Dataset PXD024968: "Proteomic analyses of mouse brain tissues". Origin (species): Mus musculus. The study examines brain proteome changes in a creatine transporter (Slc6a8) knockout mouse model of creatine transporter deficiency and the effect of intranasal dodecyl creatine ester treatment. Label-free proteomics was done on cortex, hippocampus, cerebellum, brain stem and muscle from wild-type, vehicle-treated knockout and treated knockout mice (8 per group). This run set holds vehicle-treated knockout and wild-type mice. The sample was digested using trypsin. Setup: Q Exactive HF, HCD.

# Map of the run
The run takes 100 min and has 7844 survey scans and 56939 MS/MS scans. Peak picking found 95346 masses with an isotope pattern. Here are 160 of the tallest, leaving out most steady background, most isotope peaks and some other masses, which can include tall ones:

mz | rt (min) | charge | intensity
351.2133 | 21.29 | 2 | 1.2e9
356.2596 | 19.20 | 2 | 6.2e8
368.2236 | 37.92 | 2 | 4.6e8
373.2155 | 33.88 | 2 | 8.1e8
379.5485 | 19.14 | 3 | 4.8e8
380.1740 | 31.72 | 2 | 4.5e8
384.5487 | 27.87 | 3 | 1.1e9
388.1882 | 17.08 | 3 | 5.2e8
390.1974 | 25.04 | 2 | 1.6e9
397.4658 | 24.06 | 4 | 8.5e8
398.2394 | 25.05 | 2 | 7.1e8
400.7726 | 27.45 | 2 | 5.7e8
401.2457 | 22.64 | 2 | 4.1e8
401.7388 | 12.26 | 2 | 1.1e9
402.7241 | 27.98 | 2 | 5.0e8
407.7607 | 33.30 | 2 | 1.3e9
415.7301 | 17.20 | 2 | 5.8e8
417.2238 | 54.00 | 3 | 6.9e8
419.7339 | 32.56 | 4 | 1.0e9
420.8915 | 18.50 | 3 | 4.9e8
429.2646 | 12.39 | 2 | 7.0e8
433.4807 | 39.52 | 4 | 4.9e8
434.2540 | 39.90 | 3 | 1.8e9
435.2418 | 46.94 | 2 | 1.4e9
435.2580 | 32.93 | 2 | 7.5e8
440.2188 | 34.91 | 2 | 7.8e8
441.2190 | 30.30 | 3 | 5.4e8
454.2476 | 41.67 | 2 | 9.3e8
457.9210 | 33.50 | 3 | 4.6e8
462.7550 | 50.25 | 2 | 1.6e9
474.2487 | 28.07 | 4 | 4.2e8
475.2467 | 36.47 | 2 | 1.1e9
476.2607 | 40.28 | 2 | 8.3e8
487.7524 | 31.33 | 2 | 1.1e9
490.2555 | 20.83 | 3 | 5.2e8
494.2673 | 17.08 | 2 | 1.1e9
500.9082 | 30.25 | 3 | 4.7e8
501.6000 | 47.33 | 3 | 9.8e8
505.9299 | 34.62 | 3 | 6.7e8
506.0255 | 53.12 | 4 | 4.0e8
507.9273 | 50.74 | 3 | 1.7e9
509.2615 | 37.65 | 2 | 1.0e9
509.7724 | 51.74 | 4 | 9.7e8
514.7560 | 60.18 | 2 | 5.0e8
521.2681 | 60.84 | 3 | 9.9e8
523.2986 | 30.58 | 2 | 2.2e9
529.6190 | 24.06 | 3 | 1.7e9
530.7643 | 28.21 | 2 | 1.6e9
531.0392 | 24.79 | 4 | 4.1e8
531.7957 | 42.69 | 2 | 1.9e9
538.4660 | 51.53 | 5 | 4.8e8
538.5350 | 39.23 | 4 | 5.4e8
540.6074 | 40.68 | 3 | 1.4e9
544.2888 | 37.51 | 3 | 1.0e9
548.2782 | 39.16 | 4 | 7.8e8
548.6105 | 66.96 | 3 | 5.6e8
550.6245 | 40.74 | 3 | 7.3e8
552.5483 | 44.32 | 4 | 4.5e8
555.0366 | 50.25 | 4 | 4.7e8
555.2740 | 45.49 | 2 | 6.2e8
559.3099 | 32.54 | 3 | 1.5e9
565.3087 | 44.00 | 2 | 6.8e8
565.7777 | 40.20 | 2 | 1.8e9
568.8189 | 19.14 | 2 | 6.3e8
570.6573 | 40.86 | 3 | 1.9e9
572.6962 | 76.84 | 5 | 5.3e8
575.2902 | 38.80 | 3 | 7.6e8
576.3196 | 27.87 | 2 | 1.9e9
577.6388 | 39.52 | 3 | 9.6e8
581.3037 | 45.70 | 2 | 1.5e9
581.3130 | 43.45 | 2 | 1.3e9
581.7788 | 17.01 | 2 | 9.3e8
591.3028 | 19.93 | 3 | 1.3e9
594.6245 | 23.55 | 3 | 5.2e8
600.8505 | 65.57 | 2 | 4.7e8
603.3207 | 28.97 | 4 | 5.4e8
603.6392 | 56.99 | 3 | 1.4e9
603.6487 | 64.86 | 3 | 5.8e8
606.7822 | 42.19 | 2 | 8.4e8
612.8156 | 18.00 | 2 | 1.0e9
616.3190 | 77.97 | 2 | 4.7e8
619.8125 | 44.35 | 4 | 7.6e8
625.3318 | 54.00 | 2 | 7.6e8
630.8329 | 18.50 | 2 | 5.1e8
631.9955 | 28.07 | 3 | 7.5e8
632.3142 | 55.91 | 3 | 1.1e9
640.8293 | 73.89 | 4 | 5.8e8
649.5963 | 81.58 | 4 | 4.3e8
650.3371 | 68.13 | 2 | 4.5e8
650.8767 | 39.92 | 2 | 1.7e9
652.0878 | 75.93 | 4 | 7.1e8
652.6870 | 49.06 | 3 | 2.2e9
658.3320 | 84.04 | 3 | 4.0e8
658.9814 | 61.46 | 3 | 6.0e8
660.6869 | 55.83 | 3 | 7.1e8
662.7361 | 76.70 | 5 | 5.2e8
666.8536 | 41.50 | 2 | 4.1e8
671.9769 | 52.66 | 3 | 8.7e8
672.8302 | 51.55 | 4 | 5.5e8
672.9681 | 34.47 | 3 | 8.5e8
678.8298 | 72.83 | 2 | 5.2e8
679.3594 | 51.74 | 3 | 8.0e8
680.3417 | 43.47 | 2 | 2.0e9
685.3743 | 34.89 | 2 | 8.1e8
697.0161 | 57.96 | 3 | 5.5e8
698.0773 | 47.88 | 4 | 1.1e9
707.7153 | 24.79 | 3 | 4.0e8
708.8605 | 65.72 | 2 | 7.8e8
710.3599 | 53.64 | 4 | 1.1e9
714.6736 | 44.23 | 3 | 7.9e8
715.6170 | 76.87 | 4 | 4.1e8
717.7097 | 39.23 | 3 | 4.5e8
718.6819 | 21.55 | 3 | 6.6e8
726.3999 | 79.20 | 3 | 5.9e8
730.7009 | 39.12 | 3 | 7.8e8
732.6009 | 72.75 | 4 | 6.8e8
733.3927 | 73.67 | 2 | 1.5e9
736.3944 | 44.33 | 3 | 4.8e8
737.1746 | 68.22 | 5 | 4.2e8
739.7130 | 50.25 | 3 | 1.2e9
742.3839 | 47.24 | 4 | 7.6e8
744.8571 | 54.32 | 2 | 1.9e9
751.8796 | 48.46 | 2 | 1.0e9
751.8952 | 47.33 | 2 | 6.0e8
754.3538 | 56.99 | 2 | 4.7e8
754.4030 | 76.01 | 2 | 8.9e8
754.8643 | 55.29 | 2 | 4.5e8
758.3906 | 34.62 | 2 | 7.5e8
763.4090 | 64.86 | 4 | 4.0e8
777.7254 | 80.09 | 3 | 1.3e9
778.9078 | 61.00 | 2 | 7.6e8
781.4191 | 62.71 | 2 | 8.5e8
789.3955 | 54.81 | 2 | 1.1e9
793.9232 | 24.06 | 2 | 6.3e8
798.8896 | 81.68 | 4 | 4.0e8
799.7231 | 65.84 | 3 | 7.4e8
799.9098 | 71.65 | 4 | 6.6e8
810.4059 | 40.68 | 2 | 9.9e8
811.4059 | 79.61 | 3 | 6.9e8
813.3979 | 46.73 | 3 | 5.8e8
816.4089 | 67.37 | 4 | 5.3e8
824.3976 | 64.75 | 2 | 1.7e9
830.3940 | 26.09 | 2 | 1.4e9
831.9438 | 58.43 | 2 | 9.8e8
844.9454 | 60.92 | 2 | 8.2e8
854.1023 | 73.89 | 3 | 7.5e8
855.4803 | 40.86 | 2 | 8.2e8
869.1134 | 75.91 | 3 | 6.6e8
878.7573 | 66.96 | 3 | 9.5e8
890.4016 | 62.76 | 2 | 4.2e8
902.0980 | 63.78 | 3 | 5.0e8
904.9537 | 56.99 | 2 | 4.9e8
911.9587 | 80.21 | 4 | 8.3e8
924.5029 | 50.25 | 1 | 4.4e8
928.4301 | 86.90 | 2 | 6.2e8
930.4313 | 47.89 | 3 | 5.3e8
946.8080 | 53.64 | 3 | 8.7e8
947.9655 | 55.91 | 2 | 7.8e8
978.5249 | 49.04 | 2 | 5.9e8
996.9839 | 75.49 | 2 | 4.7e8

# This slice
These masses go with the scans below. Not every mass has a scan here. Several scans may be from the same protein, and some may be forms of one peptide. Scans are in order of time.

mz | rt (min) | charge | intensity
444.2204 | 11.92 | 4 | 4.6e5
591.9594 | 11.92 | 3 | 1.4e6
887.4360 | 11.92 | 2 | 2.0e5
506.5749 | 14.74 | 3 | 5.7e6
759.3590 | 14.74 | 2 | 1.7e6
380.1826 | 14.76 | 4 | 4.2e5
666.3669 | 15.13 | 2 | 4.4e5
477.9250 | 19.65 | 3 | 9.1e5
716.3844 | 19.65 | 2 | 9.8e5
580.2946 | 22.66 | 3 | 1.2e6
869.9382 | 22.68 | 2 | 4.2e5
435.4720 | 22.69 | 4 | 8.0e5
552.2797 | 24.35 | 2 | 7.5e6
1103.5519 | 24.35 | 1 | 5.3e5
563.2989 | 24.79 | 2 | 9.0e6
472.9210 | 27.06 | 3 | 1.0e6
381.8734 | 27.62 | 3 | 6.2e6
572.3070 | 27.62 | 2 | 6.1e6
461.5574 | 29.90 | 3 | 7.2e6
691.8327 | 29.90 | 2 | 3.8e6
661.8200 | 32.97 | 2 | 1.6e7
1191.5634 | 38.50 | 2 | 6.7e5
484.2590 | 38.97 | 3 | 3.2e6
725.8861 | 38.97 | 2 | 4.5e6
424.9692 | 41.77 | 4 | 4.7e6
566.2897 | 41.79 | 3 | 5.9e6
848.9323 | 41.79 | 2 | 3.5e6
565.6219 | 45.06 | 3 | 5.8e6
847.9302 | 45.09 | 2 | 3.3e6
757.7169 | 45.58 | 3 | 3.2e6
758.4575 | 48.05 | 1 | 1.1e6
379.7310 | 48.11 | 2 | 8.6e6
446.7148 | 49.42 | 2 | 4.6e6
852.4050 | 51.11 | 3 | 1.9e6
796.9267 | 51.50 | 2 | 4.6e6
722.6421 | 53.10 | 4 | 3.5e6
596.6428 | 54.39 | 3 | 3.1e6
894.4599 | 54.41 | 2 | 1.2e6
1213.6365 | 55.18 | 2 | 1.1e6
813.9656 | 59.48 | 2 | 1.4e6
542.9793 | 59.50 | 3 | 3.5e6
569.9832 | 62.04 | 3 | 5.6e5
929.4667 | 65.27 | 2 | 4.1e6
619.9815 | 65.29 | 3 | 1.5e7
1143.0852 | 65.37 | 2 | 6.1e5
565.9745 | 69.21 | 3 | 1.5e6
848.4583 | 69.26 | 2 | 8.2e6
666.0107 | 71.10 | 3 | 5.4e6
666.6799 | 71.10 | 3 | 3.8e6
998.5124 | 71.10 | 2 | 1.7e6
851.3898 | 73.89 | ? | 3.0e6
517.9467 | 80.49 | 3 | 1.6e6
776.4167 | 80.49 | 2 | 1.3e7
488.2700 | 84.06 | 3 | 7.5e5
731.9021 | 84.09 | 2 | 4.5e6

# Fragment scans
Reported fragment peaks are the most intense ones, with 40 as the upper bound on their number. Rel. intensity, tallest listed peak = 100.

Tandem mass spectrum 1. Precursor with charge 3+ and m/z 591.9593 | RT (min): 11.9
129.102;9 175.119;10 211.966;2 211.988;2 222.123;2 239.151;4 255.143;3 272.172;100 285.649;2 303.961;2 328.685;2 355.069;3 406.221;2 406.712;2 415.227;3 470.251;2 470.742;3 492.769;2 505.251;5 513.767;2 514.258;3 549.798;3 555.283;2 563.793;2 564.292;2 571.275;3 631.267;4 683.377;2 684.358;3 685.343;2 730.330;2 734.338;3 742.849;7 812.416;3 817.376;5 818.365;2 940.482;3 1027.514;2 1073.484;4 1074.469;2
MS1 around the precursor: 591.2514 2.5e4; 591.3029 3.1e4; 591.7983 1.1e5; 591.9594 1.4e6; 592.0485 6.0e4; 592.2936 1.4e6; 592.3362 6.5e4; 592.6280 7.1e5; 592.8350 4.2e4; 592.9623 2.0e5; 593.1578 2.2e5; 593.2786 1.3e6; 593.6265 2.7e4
Fragment annotation: 175.119 (y1), 272.172 (y2), 631.267 (y5), 730.330 (y6), 817.376 (y7), 1073.484 (y10), 415.227 (b8++), 255.143 (y2-NH3), 239.151 (b2-H2O), 571.275 (b5-NH3), 285.649 (b5-H2O++), 683.377 (b6-H2O), 684.358 (b6-NH3), 812.416 (b8-NH3), 406.221 (b8-H2O++), 406.712 (b8-NH3++), 940.482 (b9-NH3), 470.251 (b9-H2O++), 470.742 (b9-NH3++), 1027.514 (b10-NH3), 513.767 (b10-H2O++), 514.258 (b10-NH3++), 563.793 (b11-NH3++), 742.849 (b14-H2O++), 564.292 (b11-NH3++ isotope)
Best hit: QKGHHIGAQSVEDDPR
Probability: 0.90
From: Nebulin (Neb, A0A571BF58)

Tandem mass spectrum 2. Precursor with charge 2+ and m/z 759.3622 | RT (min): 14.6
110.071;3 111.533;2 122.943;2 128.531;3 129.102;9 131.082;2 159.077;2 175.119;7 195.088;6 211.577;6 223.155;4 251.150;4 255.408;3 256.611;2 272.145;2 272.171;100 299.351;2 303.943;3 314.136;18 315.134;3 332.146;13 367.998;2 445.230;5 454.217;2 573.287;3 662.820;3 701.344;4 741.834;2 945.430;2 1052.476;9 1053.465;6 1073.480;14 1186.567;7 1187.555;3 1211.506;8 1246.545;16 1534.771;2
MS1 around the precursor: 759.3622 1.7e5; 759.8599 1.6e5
Compared with scan 1, this peptide measures about 256.15 Da lighter. The peaks in common include scan 1's y1, y2 and y10.
Fragment annotation: 175.119 (y1), 272.171 (y2), 945.430 (y8), 1073.480 (y10), 1186.567 (y11), 195.088 (b2), 332.146 (b3), 445.230 (b4), 573.287 (b6), 701.344 (b7), 1246.545 (b12), 314.136 (b3-H2O), 223.155 (internal HI-CO), 251.150 (internal HI), 110.071 (imm(H))
Best hit: GHHIGAQSVEDDPR
Probability: 0.90
From: Nebulin (Neb, A0A571BF58)

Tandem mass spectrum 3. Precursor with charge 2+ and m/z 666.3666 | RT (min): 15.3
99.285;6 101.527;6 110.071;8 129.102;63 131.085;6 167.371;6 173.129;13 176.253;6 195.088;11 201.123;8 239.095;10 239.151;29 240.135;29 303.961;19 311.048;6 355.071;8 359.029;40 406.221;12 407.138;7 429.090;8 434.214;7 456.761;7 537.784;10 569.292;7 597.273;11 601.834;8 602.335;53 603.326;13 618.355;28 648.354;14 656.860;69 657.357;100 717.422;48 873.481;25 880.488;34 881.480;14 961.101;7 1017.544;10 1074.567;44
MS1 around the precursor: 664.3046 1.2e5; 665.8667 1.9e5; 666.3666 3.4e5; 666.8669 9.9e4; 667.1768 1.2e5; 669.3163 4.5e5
Fragment annotation: 618.355 (y6), 717.422 (y7), 880.488 (y8), 1017.544 (y9), 1074.567 (y10), 537.784 (y10++), 601.834 (y11++), 239.151 (b2-H2O), 240.135 (b2-NH3), 434.214 (b4-NH3), 597.273 (b5-NH3), 656.860 (p-H2O++), 195.088 (internal GH), 110.071 (imm(H)), 602.335 (y11++ isotope), 657.357 (p-H2O++ isotope)
Best hit: QKGHYVGTLTAR with an M+1 precursor
Probability: 0.99
From: Nebulin (Neb, A0A571BF58)

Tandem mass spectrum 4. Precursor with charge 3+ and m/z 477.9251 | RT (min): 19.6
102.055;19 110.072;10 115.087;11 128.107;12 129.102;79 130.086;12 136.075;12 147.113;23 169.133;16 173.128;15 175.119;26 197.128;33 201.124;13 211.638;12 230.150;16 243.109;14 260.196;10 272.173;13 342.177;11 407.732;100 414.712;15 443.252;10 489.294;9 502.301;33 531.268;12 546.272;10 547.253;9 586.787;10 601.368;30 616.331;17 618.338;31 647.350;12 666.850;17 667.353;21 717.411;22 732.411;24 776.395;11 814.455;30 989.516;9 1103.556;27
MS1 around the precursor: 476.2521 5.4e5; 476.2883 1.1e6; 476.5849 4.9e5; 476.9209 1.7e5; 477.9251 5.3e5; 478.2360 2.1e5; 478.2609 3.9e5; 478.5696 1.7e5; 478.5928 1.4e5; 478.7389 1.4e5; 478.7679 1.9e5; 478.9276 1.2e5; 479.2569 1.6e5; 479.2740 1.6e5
Fragment annotation: 147.113 (y1), 260.196 (y2), 502.301 (y4), 601.368 (y5), 732.411 (y6), 989.516 (y8), 1103.556 (y9), 616.331 (y10++), 666.850 (y11++), 201.124 (b2), 586.787 (b10++), 129.102 (y1-H2O), 130.086 (y1-NH3), 342.177 (b6-NH3++), 173.128 (a2), 102.055 (imm(E)), 667.353 (y11++ isotope)
Best hit: VTKNQEMVNQIK
Probability: 0.99
From: Nebulin (Neb, A0A571BF58)
Probable second peptide in the scan: AAPVEWRK (2+), giving 489.294 (y3), 618.338 (y4), 717.411 (y5), 814.455 (y6)

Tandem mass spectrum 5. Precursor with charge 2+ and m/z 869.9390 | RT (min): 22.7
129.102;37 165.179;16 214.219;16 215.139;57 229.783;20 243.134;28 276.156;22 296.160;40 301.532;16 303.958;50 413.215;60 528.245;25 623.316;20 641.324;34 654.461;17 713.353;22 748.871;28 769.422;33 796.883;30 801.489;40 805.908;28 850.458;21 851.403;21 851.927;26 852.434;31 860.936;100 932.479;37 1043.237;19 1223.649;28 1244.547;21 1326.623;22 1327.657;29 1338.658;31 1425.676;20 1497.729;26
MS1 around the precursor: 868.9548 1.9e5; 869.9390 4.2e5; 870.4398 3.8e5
Fragment annotation: 276.156 (y2), 413.215 (y3), 528.245 (y4), 641.324 (y5), 769.422 (y6), 932.479 (y7), 1223.649 (y9), 1338.658 (y10), 713.353 (y11++), 748.871 (y12++), 243.134 (b2), 796.883 (b13++), 129.102 (y1-H2O), 623.316 (y5-H2O), 296.160 (b3-H2O), 215.139 (a2), 860.936 (p-H2O++)
Best hit: EIASDYKYKLDHEK
Probability: 0.99
From: Nebulin (Neb, A0A571BF58)

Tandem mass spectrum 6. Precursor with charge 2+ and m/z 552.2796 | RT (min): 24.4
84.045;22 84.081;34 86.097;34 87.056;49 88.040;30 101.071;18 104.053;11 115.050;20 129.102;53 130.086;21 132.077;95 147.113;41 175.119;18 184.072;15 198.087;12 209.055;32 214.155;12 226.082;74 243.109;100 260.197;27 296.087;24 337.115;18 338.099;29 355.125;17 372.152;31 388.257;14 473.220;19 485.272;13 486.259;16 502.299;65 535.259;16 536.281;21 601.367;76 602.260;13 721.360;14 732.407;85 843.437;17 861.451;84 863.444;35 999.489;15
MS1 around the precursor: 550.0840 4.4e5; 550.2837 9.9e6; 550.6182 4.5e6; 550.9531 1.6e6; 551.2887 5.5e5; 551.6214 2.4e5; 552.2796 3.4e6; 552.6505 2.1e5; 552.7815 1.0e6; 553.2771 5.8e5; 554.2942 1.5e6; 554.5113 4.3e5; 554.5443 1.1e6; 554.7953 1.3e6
Against scan 4, the neutral mass is about 328.21 Da lighter. Shared peaks include scan 4's y1, y2, y4, y5 and y6.
Fragment annotation: 147.113 (y1), 260.197 (y2), 388.257 (y3), 502.299 (y4), 601.367 (y5), 732.407 (y6), 861.451 (y7), 243.109 (b2), 372.152 (b3), 602.260 (b5), 129.102 (y1-H2O), 130.086 (y1-NH3), 485.272 (y4-NH3), 843.437 (y7-H2O), 226.082 (b2-NH3), 355.125 (b3-NH3), 87.056 (a1), 473.220 (internal MVNQ), 84.045 (imm(E-H2O)), 84.081 (imm(K-NH3)), 86.097 (imm(L/I)), 101.071 (imm(Q)), 104.053 (imm(M))
Best hit: NQEMVNQIK
Probability: 0.99
From: Nebulin (Neb, A0A571BF58)

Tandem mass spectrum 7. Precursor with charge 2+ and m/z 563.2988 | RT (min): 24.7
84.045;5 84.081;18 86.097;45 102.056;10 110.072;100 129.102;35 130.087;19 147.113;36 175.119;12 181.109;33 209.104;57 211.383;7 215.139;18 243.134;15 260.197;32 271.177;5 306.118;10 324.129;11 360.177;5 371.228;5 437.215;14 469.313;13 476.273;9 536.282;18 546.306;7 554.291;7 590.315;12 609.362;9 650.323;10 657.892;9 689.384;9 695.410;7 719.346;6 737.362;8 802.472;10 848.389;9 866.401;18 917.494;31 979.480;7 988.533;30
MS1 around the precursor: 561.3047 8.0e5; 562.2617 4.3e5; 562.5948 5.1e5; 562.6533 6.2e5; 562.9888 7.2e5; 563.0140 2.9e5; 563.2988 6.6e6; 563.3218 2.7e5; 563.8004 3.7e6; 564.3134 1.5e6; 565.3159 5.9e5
Fragment annotation: 147.113 (y1), 260.197 (y2), 476.273 (y4), 590.315 (y5), 689.384 (y6), 802.472 (y7), 917.494 (y8), 988.533 (y9), 209.104 (b2), 324.129 (b3), 437.215 (b4), 536.282 (b5), 650.323 (b6), 737.362 (b7), 866.401 (b8), 979.480 (b9), 129.102 (y1-H2O), 130.087 (y1-NH3), 371.228 (y3-H2O), 306.118 (b3-H2O), 719.346 (b7-H2O), 360.177 (b7-H2O++), 848.389 (b8-H2O), 181.109 (a2), 554.291 (p-H2O++), 215.139 (internal EL-CO), 243.134 (internal EL), 84.045 (imm(E-H2O)), 84.081 (imm(K-NH3)), 86.097 (imm(L/I)), 102.056 (imm(E)), 110.072 (imm(H))
Best hit: HADLVNSELK
Probability: 0.99
From: Nebulin (Neb, A0A571BF58)

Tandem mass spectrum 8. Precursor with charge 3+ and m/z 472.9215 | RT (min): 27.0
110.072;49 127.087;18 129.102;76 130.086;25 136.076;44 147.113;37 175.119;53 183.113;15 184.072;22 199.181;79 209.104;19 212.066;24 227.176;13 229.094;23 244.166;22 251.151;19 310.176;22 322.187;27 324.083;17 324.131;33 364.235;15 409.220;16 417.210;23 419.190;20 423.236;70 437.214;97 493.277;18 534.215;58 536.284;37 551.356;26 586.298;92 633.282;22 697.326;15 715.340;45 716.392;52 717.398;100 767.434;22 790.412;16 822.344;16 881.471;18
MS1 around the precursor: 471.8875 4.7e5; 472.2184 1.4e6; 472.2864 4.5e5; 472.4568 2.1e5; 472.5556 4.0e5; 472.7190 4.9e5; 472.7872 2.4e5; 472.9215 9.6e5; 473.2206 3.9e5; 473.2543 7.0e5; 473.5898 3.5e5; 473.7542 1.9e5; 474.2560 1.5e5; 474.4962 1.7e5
Against scan 7, this peptide measures about 291.16 Da heavier. Recurring here: that scan's b2, b3, b4, b5 and y1. Moved by the same mass: that scan's y2 to 551.356 (y4 here), y4 to 767.434 (y6 here), y5 to 881.471 (y7 here).
Fragment annotation: 147.113 (y1), 310.176 (y2), 551.356 (y4), 767.434 (y6), 881.471 (y7), 209.104 (b2), 324.131 (b3), 437.214 (b4), 536.284 (b5), 129.102 (y1-H2O), 130.086 (y1-NH3), 409.220 (a4), 110.072 (imm(H)), 136.076 (imm(Y))
Best hit: HADLVNSELKYK
Probability: 0.99
From: Nebulin (Neb, A0A571BF58)

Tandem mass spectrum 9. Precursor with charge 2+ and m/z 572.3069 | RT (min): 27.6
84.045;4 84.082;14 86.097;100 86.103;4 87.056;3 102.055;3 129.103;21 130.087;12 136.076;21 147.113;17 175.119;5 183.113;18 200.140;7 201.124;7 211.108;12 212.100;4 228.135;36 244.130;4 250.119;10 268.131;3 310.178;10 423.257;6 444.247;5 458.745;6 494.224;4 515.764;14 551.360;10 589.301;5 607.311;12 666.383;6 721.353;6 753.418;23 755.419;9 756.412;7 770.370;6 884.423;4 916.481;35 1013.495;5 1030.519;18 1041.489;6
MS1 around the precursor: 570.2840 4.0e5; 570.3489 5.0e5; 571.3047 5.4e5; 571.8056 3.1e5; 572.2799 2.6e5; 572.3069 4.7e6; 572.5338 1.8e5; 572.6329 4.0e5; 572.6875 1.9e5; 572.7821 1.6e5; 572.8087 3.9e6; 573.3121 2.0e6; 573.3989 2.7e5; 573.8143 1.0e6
Fragment annotation: 147.113 (y1), 310.178 (y2), 423.257 (y3), 551.360 (y4), 666.383 (y5), 753.418 (y6), 916.481 (y7), 458.745 (y7++), 1030.519 (y8), 515.764 (y8++), 228.135 (b2), 721.353 (b6), 129.103 (y1-H2O), 130.087 (y1-NH3), 1013.495 (y8-NH3), 211.108 (b2-NH3), 200.140 (a2), 244.130 (internal DK), 444.247 (internal SDKL), 494.224 (internal YSDK), 84.082 (imm(K-NH3)), 86.097 (imm(L/I)), 87.056 (imm(N)), 136.076 (imm(Y))
Best hit: INYSDKLYK
Probability: 0.99
From: Nebulin (Neb, A0A571BF58)

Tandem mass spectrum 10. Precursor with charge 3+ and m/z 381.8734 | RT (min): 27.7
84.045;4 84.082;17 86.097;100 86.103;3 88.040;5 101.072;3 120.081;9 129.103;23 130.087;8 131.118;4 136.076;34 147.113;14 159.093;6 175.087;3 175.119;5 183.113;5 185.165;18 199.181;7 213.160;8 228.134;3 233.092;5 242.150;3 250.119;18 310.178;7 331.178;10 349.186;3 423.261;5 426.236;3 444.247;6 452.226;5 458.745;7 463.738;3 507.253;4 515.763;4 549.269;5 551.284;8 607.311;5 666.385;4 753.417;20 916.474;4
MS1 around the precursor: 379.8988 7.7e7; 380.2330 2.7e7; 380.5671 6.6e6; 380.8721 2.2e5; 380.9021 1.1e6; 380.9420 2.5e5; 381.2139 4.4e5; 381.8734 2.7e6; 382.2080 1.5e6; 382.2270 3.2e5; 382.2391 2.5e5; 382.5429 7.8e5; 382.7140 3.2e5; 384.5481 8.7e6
The same neutral mass as scan 9, in a different charge state and at about the same time. Recurring here: scan 9's y1, y2, y3, y5, y6, y7, y7++ and y8++.
Fragment annotation: 147.113 (y1), 310.178 (y2), 423.261 (y3), 666.385 (y5), 753.417 (y6), 916.474 (y7), 458.745 (y7++), 515.763 (y8++), 228.134 (b2), 129.103 (y1-H2O), 130.087 (y1-NH3), 507.253 (y8-NH3++), 444.247 (internal SDKL), 84.082 (imm(K-NH3)), 86.097 (imm(L/I)), 88.040 (imm(D)), 136.076 (imm(Y))
Best hit: INYSDKLYK
Probability: 0.99
From: Nebulin (Neb, A0A571BF58)

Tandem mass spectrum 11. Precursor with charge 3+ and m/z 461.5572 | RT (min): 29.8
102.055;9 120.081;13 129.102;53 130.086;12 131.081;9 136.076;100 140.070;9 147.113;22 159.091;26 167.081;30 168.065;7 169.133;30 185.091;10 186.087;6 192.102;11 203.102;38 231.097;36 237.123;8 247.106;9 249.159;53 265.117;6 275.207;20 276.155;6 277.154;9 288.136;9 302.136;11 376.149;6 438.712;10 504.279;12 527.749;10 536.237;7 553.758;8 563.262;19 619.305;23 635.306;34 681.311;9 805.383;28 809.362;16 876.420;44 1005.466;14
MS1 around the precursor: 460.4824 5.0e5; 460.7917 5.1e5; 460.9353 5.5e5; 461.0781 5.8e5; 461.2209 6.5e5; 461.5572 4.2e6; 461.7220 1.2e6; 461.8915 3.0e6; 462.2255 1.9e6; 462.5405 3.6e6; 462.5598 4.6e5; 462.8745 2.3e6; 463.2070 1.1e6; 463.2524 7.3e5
Fragment annotation: 147.113 (y1), 275.207 (y2), 504.279 (y4), 619.305 (y5), 805.383 (y6), 876.420 (y7), 438.712 (y7++), 1005.466 (y8), 553.758 (y9++), 277.154 (b2), 129.102 (y1-H2O), 130.086 (y1-NH3), 249.159 (a2), 203.102 (internal TE-CO), 231.097 (internal TE), 237.123 (internal YT-CO), 247.106 (internal YT-H2O), 265.117 (internal YT), 302.136 (internal TEA), 102.055 (imm(E)), 136.076 (imm(Y)), 159.091 (imm(W))
Best hit: LYTEAWDNDKK
Probability: 0.99
From: Nebulin (Neb, A0A571BF58)

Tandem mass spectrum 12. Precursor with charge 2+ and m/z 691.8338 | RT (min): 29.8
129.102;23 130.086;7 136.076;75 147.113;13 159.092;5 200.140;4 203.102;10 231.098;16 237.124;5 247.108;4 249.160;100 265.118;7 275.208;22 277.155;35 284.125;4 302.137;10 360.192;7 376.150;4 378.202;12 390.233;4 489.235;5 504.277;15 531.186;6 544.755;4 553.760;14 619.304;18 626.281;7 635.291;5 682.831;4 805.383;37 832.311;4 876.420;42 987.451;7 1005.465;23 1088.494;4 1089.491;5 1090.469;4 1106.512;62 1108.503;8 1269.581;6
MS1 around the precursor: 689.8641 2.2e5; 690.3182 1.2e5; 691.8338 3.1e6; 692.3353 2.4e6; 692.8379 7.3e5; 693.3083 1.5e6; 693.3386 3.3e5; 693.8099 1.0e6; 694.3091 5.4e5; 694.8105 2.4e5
The same neutral mass as scan 11, in a different charge state and at about the same time. Recurring here: that scan's y1, y2, y4, y5, y6, y7, y8 and y9++.
Fragment annotation: 147.113 (y1), 275.208 (y2), 390.233 (y3), 504.277 (y4), 619.304 (y5), 805.383 (y6), 876.420 (y7), 1005.465 (y8), 1106.512 (y9), 553.760 (y9++), 1269.581 (y10), 635.291 (y10++), 277.155 (b2), 378.202 (b3), 129.102 (y1-H2O), 130.086 (y1-NH3), 987.451 (y8-H2O), 1088.494 (y9-H2O), 1089.491 (y9-NH3), 544.755 (y9-H2O++), 626.281 (y10-H2O++), 360.192 (b3-H2O), 489.235 (b4-H2O), 249.160 (a2), 682.831 (p-H2O++), 203.102 (internal TE-CO), 231.098 (internal TE), 237.124 (internal YT-CO), 247.108 (internal YT-H2O), 265.118 (internal YT), 284.125 (internal TEA-H2O), 302.137 (internal TEA), 531.186 (internal WDND), 136.076 (imm(Y)), 159.092 (imm(W))
Best hit: LYTEAWDNDKK
Probability: 0.99
From: Nebulin (Neb, A0A571BF58)

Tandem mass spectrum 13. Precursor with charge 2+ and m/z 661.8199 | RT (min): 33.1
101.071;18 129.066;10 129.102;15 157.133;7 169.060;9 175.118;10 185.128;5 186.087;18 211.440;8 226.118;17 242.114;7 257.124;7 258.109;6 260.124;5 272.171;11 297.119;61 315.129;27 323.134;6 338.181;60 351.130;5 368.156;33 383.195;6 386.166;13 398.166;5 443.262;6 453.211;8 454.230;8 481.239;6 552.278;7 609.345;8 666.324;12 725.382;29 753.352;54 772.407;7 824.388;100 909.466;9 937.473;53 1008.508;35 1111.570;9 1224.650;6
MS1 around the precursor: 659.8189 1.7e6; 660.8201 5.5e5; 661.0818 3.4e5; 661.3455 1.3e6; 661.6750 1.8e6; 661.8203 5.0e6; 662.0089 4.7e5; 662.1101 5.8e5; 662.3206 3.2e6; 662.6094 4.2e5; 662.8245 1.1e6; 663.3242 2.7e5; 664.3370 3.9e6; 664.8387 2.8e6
Fragment annotation: 175.118 (y1), 338.181 (y2), 453.211 (y3), 552.278 (y4), 666.324 (y5), 753.352 (y6), 824.388 (y7), 937.473 (y8), 1008.508 (y9), 315.129 (b3), 386.166 (b4), 169.060 (b2-H2O), 297.119 (b3-H2O), 368.156 (b4-H2O), 481.239 (b5-H2O), 157.133 (internal AL-CO), 185.128 (internal AL), 186.087 (internal GQ), 257.124 (internal GQA), 101.071 (imm(Q))
Best hit: EGQALASNVDYR
Probability: 0.99
From: Nebulin (Neb, A0A571BF58)

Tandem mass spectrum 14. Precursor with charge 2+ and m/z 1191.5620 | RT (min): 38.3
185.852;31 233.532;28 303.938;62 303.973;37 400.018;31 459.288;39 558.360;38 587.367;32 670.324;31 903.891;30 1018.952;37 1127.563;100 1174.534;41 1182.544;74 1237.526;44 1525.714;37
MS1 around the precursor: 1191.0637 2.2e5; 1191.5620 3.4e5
Fragment annotation: 459.288 (y4), 558.360 (y5), 1127.563 (y10), 1525.714 (y13), 670.324 (b5), 1237.526 (b9-NH3), 1182.544 (p-NH3++)
Best hit: QYLHQWTC[+57.0215]HPDQNDVIQAK with an M+1 precursor
Probability: 0.90
From: Nebulin (Neb, A0A571BF58)

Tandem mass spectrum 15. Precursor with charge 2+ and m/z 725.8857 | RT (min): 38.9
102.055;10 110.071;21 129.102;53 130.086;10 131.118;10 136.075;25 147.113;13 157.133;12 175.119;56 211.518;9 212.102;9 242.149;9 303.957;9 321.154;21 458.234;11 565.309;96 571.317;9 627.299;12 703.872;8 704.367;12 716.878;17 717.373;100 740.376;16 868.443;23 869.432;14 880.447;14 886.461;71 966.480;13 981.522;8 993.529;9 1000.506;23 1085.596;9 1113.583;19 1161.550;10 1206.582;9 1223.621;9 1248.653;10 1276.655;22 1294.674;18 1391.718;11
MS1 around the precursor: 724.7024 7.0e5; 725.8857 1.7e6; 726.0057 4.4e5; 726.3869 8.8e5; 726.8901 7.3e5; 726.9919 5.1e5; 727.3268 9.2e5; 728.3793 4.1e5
Fragment annotation: 175.119 (y1), 565.309 (y4), 880.447 (y7), 993.529 (y8), 1223.621 (y10), 1294.674 (y11), 458.234 (b4), 571.317 (b5), 886.461 (b8), 1000.506 (b9), 1113.583 (b10), 1276.655 (b11), 321.154 (y2-NH3), 1206.582 (y10-NH3), 868.443 (b8-H2O), 869.432 (b8-NH3), 1085.596 (a10), 1248.653 (a11), 716.878 (p-H2O++), 717.373 (p-NH3++), 102.055 (imm(E)), 136.075 (imm(Y))
Best hit: RATEILSDNIYR
Probability: 0.99
From: Nebulin (Neb, A0A571BF58)

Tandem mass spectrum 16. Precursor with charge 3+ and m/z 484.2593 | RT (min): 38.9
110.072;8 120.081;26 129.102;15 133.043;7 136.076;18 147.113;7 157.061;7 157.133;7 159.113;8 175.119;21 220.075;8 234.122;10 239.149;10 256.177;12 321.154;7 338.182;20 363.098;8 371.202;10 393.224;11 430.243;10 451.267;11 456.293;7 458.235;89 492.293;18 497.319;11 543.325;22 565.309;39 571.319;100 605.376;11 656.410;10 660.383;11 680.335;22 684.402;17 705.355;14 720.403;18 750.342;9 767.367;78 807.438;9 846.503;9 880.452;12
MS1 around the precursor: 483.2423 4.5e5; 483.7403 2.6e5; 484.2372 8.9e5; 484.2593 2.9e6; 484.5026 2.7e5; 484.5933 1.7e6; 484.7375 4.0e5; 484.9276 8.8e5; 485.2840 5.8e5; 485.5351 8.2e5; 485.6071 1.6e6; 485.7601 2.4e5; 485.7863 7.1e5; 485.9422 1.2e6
The same neutral mass as scan 15, in a different charge state and at about the same time. Recurring here: that scan's b4, b5, y1, y4 and y7.
Fragment annotation: 175.119 (y1), 338.182 (y2), 451.267 (y3), 565.309 (y4), 680.335 (y5), 767.367 (y6), 880.452 (y7), 458.235 (b4), 571.319 (b5), 684.402 (b6), 321.154 (y2-NH3), 750.342 (y6-NH3), 430.243 (a4), 543.325 (a5), 656.410 (a6), 136.076 (imm(Y))
Best hit: RATEILSDNIYR
Probability: 0.99
From: Nebulin (Neb, A0A571BF58)

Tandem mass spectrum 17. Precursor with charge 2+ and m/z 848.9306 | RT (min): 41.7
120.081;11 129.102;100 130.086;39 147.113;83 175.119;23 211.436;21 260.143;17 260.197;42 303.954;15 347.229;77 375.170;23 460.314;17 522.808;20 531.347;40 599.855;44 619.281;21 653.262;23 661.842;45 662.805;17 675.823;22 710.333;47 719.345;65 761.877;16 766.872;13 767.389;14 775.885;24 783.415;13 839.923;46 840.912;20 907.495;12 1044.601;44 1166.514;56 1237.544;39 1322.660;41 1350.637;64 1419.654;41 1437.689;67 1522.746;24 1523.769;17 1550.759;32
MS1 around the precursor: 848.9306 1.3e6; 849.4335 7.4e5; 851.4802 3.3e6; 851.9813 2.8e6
Fragment annotation: 147.113 (y1), 260.197 (y2), 347.229 (y3), 460.314 (y4), 531.347 (y5), 1044.601 (y9), 522.808 (y9++), 661.842 (y11++), 783.415 (y13++), 260.143 (b2), 375.170 (b3), 653.262 (b5), 1166.514 (b9), 1237.544 (b10), 619.281 (b10++), 1350.637 (b11), 675.823 (b11++), 1437.689 (b12), 719.345 (b12++), 1550.759 (b13), 775.885 (b13++), 129.102 (y1-H2O), 130.086 (y1-NH3), 1419.654 (b12-H2O), 710.333 (b12-H2O++), 766.872 (b13-H2O++), 839.923 (p-H2O++)
Best hit: MKDYDLREDAISIK
Probability: 0.99
From: Nebulin (Neb, A0A571BF58)

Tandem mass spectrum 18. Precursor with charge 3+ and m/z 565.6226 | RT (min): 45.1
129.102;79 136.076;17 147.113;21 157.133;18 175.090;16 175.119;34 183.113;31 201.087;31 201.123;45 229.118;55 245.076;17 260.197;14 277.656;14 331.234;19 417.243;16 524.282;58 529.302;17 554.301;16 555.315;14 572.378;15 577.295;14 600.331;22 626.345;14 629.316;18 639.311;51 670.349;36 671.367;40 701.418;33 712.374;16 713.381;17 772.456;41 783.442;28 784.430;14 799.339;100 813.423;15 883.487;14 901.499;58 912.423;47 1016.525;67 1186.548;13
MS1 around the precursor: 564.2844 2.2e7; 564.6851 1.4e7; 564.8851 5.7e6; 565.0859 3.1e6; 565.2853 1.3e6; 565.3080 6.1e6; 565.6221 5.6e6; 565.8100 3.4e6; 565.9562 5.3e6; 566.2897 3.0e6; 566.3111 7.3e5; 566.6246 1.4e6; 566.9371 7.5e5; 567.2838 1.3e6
Fragment annotation: 175.119 (y1), 524.282 (y4), 639.311 (y5), 799.339 (y6), 912.423 (y7), 670.349 (b6), 783.442 (b7), 136.076 (imm(Y))
Best hit: VKNAQEILC[+57.0215]DSVYR
Probability: 0.90
From: Nebulin (Neb, A0A571BF58)
Probable second peptide in the scan: LDEAEQLALK (2+), giving 147.113 (y1), 229.118 (b2), 260.197 (y2), 331.234 (y3), 572.378 (y5), 701.418 (y6), 772.456 (y7), 901.499 (y8), 1016.525 (y9)

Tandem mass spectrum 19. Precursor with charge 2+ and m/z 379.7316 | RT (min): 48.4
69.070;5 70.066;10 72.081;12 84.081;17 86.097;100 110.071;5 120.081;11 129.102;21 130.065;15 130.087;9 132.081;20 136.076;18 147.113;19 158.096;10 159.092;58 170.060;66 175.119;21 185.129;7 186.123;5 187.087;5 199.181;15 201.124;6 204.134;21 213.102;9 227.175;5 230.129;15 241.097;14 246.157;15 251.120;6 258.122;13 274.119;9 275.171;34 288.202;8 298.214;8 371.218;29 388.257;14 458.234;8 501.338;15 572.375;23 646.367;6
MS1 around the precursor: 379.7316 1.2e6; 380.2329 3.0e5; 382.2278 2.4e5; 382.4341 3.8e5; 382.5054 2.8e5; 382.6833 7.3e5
Fragment annotation: 147.113 (y1), 204.134 (y2), 275.171 (y3), 388.257 (y4), 501.338 (y5), 572.375 (y6), 258.122 (b2), 129.102 (y1-H2O), 130.087 (y1-NH3), 186.123 (y2-H2O), 230.129 (a2), 371.218 (p-NH3++), 185.129 (internal AL), 199.181 (internal LI-CO), 227.175 (internal LI), 298.214 (internal ALI), 84.081 (imm(K-NH3)), 86.097 (imm(L/I)), 159.092 (imm(W))
Best hit: WALIAGK
Probability: 0.99
From: Nebulin (Neb, A0A571BF58)

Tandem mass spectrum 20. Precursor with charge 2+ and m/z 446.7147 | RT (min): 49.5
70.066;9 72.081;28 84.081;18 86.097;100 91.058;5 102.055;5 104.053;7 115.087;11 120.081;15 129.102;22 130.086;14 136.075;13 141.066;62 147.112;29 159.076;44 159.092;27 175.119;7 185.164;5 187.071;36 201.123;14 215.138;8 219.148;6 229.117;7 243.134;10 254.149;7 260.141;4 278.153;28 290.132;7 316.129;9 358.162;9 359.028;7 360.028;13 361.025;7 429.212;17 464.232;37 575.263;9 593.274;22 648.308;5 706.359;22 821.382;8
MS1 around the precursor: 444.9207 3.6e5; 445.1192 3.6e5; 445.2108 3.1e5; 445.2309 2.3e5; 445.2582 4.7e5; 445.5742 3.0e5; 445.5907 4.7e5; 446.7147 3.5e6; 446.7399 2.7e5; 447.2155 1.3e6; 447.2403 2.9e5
Fragment annotation: 147.112 (y1), 278.153 (y2), 464.232 (y3), 593.274 (y4), 706.359 (y5), 821.382 (y6), 187.071 (b2), 129.102 (y1-H2O), 130.086 (y1-NH3), 260.141 (y2-H2O), 575.263 (y4-H2O), 159.076 (a2), 201.123 (internal DL-CO), 215.138 (internal LE-CO), 229.117 (internal DL), 243.134 (internal LE), 316.129 (internal EW), 358.162 (internal DLE), 429.212 (internal LEW), 84.081 (imm(K-NH3)), 86.097 (imm(L/I)), 102.055 (imm(E)), 104.053 (imm(M)), 159.092 (imm(W))
Best hit: ADLEWMK
Probability: 0.99
From: Nebulin (Neb, A0A571BF58)

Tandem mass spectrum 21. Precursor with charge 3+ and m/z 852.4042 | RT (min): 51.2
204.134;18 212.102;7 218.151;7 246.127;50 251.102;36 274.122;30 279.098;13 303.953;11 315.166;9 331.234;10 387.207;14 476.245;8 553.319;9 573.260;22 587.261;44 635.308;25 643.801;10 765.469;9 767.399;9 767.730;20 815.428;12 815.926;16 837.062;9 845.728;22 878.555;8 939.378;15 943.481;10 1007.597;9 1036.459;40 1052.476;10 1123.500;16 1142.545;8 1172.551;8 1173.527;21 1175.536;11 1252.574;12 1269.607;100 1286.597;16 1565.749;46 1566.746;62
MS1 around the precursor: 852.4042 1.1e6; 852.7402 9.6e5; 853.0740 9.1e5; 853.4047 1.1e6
Fragment annotation: 218.151 (y2), 331.234 (y3), 943.481 (y8), 1172.551 (y10), 1269.607 (y11), 635.308 (y11++), 279.098 (b2), 1036.459 (b9), 1173.527 (b10), 587.261 (b10++), 1286.597 (b11), 643.801 (b11++), 1252.574 (y11-NH3), 251.102 (a2), 212.102 (internal PN)
Best hit: DYEDTKANVHIPNDMMNHVLAK
Probability: 0.90
From: Nebulin (Neb, A0A571BF58)

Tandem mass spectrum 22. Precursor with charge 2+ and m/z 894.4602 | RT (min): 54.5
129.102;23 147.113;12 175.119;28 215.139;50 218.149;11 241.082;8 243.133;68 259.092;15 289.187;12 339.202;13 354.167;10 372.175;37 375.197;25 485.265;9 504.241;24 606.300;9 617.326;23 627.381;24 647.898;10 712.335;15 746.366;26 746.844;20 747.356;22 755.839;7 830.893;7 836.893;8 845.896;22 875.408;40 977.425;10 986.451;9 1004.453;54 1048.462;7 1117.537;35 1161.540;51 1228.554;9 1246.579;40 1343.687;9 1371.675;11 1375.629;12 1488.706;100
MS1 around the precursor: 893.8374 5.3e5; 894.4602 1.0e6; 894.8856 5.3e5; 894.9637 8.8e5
Fragment annotation: 147.113 (y1), 218.149 (y2), 289.187 (y3), 627.381 (y6), 647.898 (y12++), 977.425 (b8), 1048.462 (b9), 1161.540 (b10), 1371.675 (b12), 129.102 (y1-H2O), 1343.687 (a12)
Best hit: MSC[+57.0215]DVRLDAIPIQAAK
Probability: 0.99
From: Nebulin (Neb, A0A571BF58)

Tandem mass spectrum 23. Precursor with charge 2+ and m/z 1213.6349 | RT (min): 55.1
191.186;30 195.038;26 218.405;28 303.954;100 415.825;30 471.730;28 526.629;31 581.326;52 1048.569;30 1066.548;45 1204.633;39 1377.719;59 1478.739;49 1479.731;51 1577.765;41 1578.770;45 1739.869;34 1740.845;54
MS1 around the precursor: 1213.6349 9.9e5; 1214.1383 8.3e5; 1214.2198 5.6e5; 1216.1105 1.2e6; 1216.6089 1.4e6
Fragment annotation: 581.326 (y5), 1066.548 (y9), 1377.719 (y12), 1478.739 (y13), 1739.869 (y15), 1048.569 (b9), 1204.633 (p-NH3++), 1479.731 (y13 isotope)
Best hit: TKIETLNFTPVDDRVDYVTAK with an M+1 precursor
Probability: 0.90
From: Nebulin (Neb, A0A571BF58)

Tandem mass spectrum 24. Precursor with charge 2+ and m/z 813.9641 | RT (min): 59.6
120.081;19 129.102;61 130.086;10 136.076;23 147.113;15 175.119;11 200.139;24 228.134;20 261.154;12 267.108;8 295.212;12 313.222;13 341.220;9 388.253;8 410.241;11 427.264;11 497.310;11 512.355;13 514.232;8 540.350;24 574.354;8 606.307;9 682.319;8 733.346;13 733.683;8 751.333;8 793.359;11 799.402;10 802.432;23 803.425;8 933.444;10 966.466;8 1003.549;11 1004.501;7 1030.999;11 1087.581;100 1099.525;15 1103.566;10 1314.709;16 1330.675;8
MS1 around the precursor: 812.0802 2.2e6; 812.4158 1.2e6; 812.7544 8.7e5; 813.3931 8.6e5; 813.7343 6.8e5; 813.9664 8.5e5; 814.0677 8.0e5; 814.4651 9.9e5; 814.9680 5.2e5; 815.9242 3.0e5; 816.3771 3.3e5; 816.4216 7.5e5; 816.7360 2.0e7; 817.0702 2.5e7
Fragment annotation: 147.113 (y1), 388.253 (y4), 574.354 (y6), 1087.581 (y11), 1314.709 (y13), 200.139 (b2), 313.222 (b3), 427.264 (b4), 540.350 (b5), 129.102 (y1-H2O), 130.086 (y1-NH3), 295.212 (b3-H2O), 410.241 (b4-NH3), 512.355 (a5), 228.134 (internal IN), 341.220 (internal INI), 514.232 (internal PADMV)
Best hit: AKINIPADMVSVVAAK
Probability: 0.90
From: Nebulin (Neb, A0A571BF58)

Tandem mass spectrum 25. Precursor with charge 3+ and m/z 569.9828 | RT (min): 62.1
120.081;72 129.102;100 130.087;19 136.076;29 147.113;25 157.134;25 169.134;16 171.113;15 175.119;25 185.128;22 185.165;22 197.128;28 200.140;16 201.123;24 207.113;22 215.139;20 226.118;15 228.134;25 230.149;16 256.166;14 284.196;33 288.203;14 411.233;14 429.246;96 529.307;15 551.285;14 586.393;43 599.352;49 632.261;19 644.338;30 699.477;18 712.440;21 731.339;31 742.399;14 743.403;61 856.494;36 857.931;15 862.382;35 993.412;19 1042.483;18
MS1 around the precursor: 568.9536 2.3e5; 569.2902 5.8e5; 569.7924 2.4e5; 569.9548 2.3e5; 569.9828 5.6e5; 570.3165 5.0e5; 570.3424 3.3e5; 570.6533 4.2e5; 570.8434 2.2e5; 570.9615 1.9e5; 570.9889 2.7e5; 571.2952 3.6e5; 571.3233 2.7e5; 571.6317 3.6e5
Fragment annotation: 147.113 (y1), 586.393 (y6), 699.477 (y7), 230.149 (b2), 551.285 (b5), 129.102 (y1-H2O), 130.087 (y1-NH3), 200.140 (y2-H2O), 201.123 (y2-NH3), 256.166 (internal GVV), 284.196 (internal VLA), 120.081 (imm(F))
Best hit: TKFSSPVDM[+15.9949]LGVVLAK
Probability: 0.90
From: Nebulin (Neb, A0A571BF58)
Probable second peptide in the scan: KDC[+57.0215]EVVMMIGLPGAGK (3+), giving 429.246 (y5), 599.352 (y7), 712.440 (y8), 731.339 (b6), 862.382 (b7)

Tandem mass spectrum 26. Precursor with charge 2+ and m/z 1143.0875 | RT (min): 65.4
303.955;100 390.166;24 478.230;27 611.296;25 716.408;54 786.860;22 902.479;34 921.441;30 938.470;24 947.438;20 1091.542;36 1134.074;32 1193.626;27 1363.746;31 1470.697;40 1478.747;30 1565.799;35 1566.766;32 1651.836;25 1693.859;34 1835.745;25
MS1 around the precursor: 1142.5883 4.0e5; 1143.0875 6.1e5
Fragment annotation: 716.408 (y5), 902.479 (y7), 1193.626 (y9), 1363.746 (y11), 1478.747 (y12), 1565.799 (y13), 1693.859 (y14), 478.230 (b4), 921.441 (b8), 1091.542 (b10), 1134.074 (p-NH3++)
Best hit: KAYDLQSDAVYKADLEWLR with an M+1 precursor
Probability: 0.90
From: Nebulin (Neb, A0A571BF58)

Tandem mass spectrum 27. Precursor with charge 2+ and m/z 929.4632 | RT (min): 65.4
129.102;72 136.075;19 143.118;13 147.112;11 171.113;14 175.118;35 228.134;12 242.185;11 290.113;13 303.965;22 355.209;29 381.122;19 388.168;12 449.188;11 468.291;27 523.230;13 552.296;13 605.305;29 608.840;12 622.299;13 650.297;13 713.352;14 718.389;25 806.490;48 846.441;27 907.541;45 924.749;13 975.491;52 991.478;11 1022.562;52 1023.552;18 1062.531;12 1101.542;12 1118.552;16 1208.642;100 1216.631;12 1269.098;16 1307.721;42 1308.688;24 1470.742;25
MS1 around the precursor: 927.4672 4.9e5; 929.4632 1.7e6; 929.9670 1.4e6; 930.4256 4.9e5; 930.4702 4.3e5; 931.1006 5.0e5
Fragment annotation: 147.112 (y1), 355.209 (y3), 468.291 (y4), 806.490 (y7), 907.541 (y8), 1022.562 (y9), 1208.642 (y10), 1307.721 (y11), 171.113 (b2), 228.134 (b3), 388.168 (b4), 650.297 (b6), 129.102 (y1-H2O), 143.118 (a2), 622.299 (a6), 381.122 (internal GC[+57.0215]Y), 136.075 (imm(Y))
Best hit: GIGC[+57.0215]YVWDTPQILHAK
Probability: 0.90
From: Nebulin (Neb, A0A571BF58)

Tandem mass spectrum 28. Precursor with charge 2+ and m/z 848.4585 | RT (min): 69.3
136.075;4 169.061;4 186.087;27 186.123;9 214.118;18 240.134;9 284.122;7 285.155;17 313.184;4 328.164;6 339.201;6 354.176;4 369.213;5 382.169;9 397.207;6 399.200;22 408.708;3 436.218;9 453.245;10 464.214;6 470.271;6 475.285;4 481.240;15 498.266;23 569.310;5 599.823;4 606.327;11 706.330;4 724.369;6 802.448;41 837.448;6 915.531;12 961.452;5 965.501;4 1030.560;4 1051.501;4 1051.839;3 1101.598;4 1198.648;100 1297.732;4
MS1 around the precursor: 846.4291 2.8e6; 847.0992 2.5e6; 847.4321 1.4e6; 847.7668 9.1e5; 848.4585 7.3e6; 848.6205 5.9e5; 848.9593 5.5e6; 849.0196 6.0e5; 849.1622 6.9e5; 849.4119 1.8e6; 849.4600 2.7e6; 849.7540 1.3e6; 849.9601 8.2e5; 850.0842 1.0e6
Fragment annotation: 475.285 (y4), 606.327 (y5), 802.448 (y7), 915.531 (y8), 1030.560 (y9), 1101.598 (y10), 1198.648 (y11), 599.823 (y11++), 186.087 (b2), 285.155 (b3), 399.200 (b4), 498.266 (b5), 169.061 (b2-NH3), 382.169 (b4-NH3), 481.240 (b5-NH3), 470.271 (a5), 186.123 (internal NV-CO), 214.118 (internal NV), 284.122 (internal PAD), 313.184 (internal VNV), 328.164 (internal NVN), 397.207 (internal PADI), 569.310 (internal PVMLQ)
Best hit: ANVNVPADIPVMLQSK
Probability: 0.99
From: Nebulin (Neb, A0A571BF58)

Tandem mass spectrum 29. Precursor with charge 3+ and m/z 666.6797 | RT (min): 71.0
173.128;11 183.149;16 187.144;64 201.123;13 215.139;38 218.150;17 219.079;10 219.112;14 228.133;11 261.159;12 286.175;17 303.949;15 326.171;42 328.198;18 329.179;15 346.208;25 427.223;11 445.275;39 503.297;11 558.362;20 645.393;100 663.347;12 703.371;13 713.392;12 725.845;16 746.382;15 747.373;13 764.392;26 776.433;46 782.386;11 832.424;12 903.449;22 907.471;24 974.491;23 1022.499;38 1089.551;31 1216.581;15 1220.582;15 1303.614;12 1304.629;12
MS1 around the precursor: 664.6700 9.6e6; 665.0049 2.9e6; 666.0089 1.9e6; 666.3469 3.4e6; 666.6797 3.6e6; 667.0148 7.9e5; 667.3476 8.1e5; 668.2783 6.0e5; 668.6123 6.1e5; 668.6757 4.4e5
Fragment annotation: 218.150 (y2), 346.208 (y3), 445.275 (y4), 558.362 (y5), 645.393 (y6), 776.433 (y7), 907.471 (y8), 1022.499 (y9), 663.347 (b6), 764.392 (b7), 1089.551 (b10), 201.123 (y2-NH3), 328.198 (y3-H2O), 329.179 (y3-NH3), 746.382 (b7-H2O), 219.079 (internal MS), 228.133 (internal VQ), 326.171 (internal PLD)
Best hit: SKGIYNTPLDMMSIVQAK with an M+2 precursor
Probability: 0.99
From: Nebulin (Neb, A0A571BF58)

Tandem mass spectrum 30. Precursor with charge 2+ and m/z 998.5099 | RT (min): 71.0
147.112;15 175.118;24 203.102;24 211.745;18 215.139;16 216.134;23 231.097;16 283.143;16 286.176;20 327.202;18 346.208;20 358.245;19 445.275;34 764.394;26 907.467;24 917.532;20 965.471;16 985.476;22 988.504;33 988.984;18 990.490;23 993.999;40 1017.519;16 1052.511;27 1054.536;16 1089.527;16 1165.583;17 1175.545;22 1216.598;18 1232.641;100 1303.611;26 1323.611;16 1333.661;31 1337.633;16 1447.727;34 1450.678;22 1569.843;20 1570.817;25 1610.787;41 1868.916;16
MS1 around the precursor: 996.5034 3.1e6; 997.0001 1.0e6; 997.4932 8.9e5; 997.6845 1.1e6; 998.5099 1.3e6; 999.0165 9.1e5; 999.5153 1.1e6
Fragment annotation: 147.112 (y1), 346.208 (y3), 445.275 (y4), 907.467 (y8), 1232.641 (y11), 1447.727 (y13), 1610.787 (y14), 216.134 (b2), 764.394 (b7)
Best hit: SKGIYNTPLDMMSIVQAK
Probability: 0.90
From: Nebulin (Neb, A0A571BF58)

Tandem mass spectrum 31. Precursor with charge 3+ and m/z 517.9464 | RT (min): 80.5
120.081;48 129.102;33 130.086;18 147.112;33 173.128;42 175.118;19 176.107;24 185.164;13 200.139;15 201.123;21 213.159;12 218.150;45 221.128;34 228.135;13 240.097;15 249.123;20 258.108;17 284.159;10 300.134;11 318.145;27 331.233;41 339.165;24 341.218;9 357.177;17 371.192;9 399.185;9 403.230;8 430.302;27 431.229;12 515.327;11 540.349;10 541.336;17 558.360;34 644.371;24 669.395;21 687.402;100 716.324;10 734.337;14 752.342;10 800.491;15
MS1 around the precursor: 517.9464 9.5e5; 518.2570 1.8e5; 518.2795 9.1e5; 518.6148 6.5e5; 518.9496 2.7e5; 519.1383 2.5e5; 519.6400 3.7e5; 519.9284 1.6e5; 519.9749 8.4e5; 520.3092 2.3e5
Fragment annotation: 147.112 (y1), 218.150 (y2), 331.233 (y3), 430.302 (y4), 558.360 (y5), 687.402 (y6), 800.491 (y7), 249.123 (b2), 752.342 (b7), 129.102 (y1-H2O), 130.086 (y1-NH3), 200.139 (y2-H2O), 201.123 (y2-NH3), 541.336 (y5-NH3), 669.395 (y6-H2O), 318.145 (b3-H2O), 431.229 (b4-H2O), 734.337 (b7-H2O), 221.128 (a2), 185.164 (internal VL-CO), 213.159 (internal VL), 228.135 (internal QV), 240.097 (internal EQ-H2O), 258.108 (internal EQ), 339.165 (internal EQV-H2O), 341.218 (internal QVL), 357.177 (internal EQV), 371.192 (internal LEQ), 120.081 (imm(F))
Best hit: FTSITDSLEQVLAK
Probability: 0.99
From: Nebulin (Neb, A0A571BF58)

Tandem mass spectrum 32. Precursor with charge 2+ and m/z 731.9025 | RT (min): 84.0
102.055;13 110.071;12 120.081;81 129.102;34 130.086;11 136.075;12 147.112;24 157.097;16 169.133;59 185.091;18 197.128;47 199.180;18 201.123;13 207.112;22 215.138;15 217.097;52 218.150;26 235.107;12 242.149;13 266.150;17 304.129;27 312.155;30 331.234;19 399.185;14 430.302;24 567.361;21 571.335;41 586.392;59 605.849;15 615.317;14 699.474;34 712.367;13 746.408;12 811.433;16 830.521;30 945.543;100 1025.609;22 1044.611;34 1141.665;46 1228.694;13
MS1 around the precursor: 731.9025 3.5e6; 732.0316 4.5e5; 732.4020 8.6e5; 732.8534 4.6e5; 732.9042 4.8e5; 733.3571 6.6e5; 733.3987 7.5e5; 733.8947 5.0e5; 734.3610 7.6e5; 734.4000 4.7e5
Compared with scan 25, this peptide measures about 245.14 Da lighter. Recurring here: that scan's y1, y6 and y7.
Fragment annotation: 147.112 (y1), 218.150 (y2), 331.234 (y3), 430.302 (y4), 586.392 (y6), 699.474 (y7), 830.521 (y8), 945.543 (y9), 1044.611 (y10), 1141.665 (y11), 571.335 (y11++), 1228.694 (y12), 235.107 (b2), 129.102 (y1-H2O), 130.086 (y1-NH3), 201.123 (y2-NH3), 605.849 (y12-H2O++), 217.097 (b2-H2O), 304.129 (b3-H2O), 207.112 (a2), 157.097 (internal GV), 169.133 (internal PV-CO), 185.091 (internal SP), 197.128 (internal PV), 312.155 (internal PVD), 399.185 (internal SPVD), 120.081 (imm(F))
Best hit: FSSPVDMLGVVLAK
Probability: 0.99
From: Nebulin (Neb, A0A571BF58)

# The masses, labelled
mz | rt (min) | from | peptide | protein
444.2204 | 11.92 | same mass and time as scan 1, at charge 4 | QKGHHIGAQSVEDDPR | Neb
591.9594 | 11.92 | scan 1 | QKGHHIGAQSVEDDPR | Neb
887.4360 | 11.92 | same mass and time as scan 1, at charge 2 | QKGHHIGAQSVEDDPR | Neb
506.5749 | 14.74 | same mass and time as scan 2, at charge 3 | GHHIGAQSVEDDPR | Neb
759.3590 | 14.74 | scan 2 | GHHIGAQSVEDDPR | Neb
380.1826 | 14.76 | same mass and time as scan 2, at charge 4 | GHHIGAQSVEDDPR | Neb
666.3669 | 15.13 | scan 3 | QKGHYVGTLTAR with an M+1 precursor | Neb
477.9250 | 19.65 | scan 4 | VTKNQEMVNQIK | Neb
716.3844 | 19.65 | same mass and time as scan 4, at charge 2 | VTKNQEMVNQIK | Neb
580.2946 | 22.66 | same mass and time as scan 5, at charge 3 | EIASDYKYKLDHEK | Neb
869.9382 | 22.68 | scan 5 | EIASDYKYKLDHEK | Neb
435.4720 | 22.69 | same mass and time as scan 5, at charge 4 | EIASDYKYKLDHEK | Neb
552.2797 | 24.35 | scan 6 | NQEMVNQIK | Neb
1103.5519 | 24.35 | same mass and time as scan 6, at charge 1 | NQEMVNQIK | Neb
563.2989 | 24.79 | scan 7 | HADLVNSELK | Neb
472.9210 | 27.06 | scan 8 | HADLVNSELKYK | Neb
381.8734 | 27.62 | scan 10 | INYSDKLYK | Neb
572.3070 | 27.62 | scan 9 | INYSDKLYK | Neb
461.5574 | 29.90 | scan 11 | LYTEAWDNDKK | Neb
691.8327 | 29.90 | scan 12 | LYTEAWDNDKK | Neb
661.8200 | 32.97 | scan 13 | EGQALASNVDYR | Neb
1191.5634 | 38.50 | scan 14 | QYLHQWTC[+57.0215]HPDQNDVIQAK with an M+1 precursor | Neb
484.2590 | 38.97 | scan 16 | RATEILSDNIYR | Neb
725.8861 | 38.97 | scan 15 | RATEILSDNIYR | Neb
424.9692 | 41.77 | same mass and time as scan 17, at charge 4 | MKDYDLREDAISIK | Neb
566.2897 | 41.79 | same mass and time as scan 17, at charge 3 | MKDYDLREDAISIK | Neb
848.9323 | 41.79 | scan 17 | MKDYDLREDAISIK | Neb
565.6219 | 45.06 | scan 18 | VKNAQEILC[+57.0215]DSVYR | Neb
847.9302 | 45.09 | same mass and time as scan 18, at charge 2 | VKNAQEILC[+57.0215]DSVYR | Neb
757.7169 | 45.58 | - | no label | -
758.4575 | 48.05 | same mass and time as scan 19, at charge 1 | WALIAGK | Neb
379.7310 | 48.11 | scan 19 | WALIAGK | Neb
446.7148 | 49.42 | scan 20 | ADLEWMK | Neb
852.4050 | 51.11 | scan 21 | DYEDTKANVHIPNDMMNHVLAK | Neb
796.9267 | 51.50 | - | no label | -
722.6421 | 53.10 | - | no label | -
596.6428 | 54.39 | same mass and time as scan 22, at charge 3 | MSC[+57.0215]DVRLDAIPIQAAK | Neb
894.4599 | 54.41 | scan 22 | MSC[+57.0215]DVRLDAIPIQAAK | Neb
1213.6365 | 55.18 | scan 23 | TKIETLNFTPVDDRVDYVTAK with an M+1 precursor | Neb
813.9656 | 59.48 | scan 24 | AKINIPADMVSVVAAK | Neb
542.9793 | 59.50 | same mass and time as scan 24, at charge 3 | AKINIPADMVSVVAAK | Neb
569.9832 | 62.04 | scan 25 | TKFSSPVDM[+15.9949]LGVVLAK | Neb
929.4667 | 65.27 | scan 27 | GIGC[+57.0215]YVWDTPQILHAK | Neb
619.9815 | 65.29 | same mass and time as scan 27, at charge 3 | GIGC[+57.0215]YVWDTPQILHAK | Neb
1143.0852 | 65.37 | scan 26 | KAYDLQSDAVYKADLEWLR with an M+1 precursor | Neb
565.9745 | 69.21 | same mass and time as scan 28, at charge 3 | ANVNVPADIPVMLQSK | Neb
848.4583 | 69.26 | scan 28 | ANVNVPADIPVMLQSK | Neb
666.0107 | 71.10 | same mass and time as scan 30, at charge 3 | SKGIYNTPLDMMSIVQAK | Neb
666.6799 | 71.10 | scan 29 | SKGIYNTPLDMMSIVQAK with an M+2 precursor | Neb
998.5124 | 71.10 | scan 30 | SKGIYNTPLDMMSIVQAK | Neb
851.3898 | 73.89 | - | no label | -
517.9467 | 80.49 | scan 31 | FTSITDSLEQVLAK | Neb
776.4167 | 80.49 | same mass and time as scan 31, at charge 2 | FTSITDSLEQVLAK | Neb
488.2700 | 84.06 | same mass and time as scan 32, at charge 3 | FSSPVDMLGVVLAK | Neb
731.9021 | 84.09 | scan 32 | FSSPVDMLGVVLAK | Neb

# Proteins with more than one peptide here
- Scans 1, 2, 3, 4, 5, 6, 7, 8, 9, 10, 11, 12, 13, 14, 15, 16, 17, 18, 19, 20, 21, 22, 23, 24, 25, 26, 27, 28, 29, 30, 31 and 32: 28 peptides of Nebulin (Neb, A0A571BF58). These scans cover residues 3624-3630, 3647-3658, 3666-3679, 3689-3699, 3718-3726, 3855-3873, 3977-3990, 4011-4026, 4051-4066, 4292-4309, 4428-4443, 4553-4564, 4617-4630, 4706-4721, 4725-4750, 4757-4763, 4873-4893, 5021-5036, 5049-5067, 5101-5112, 5209-5220, 5260-5281 and 5332-5347 of its 7523 residues.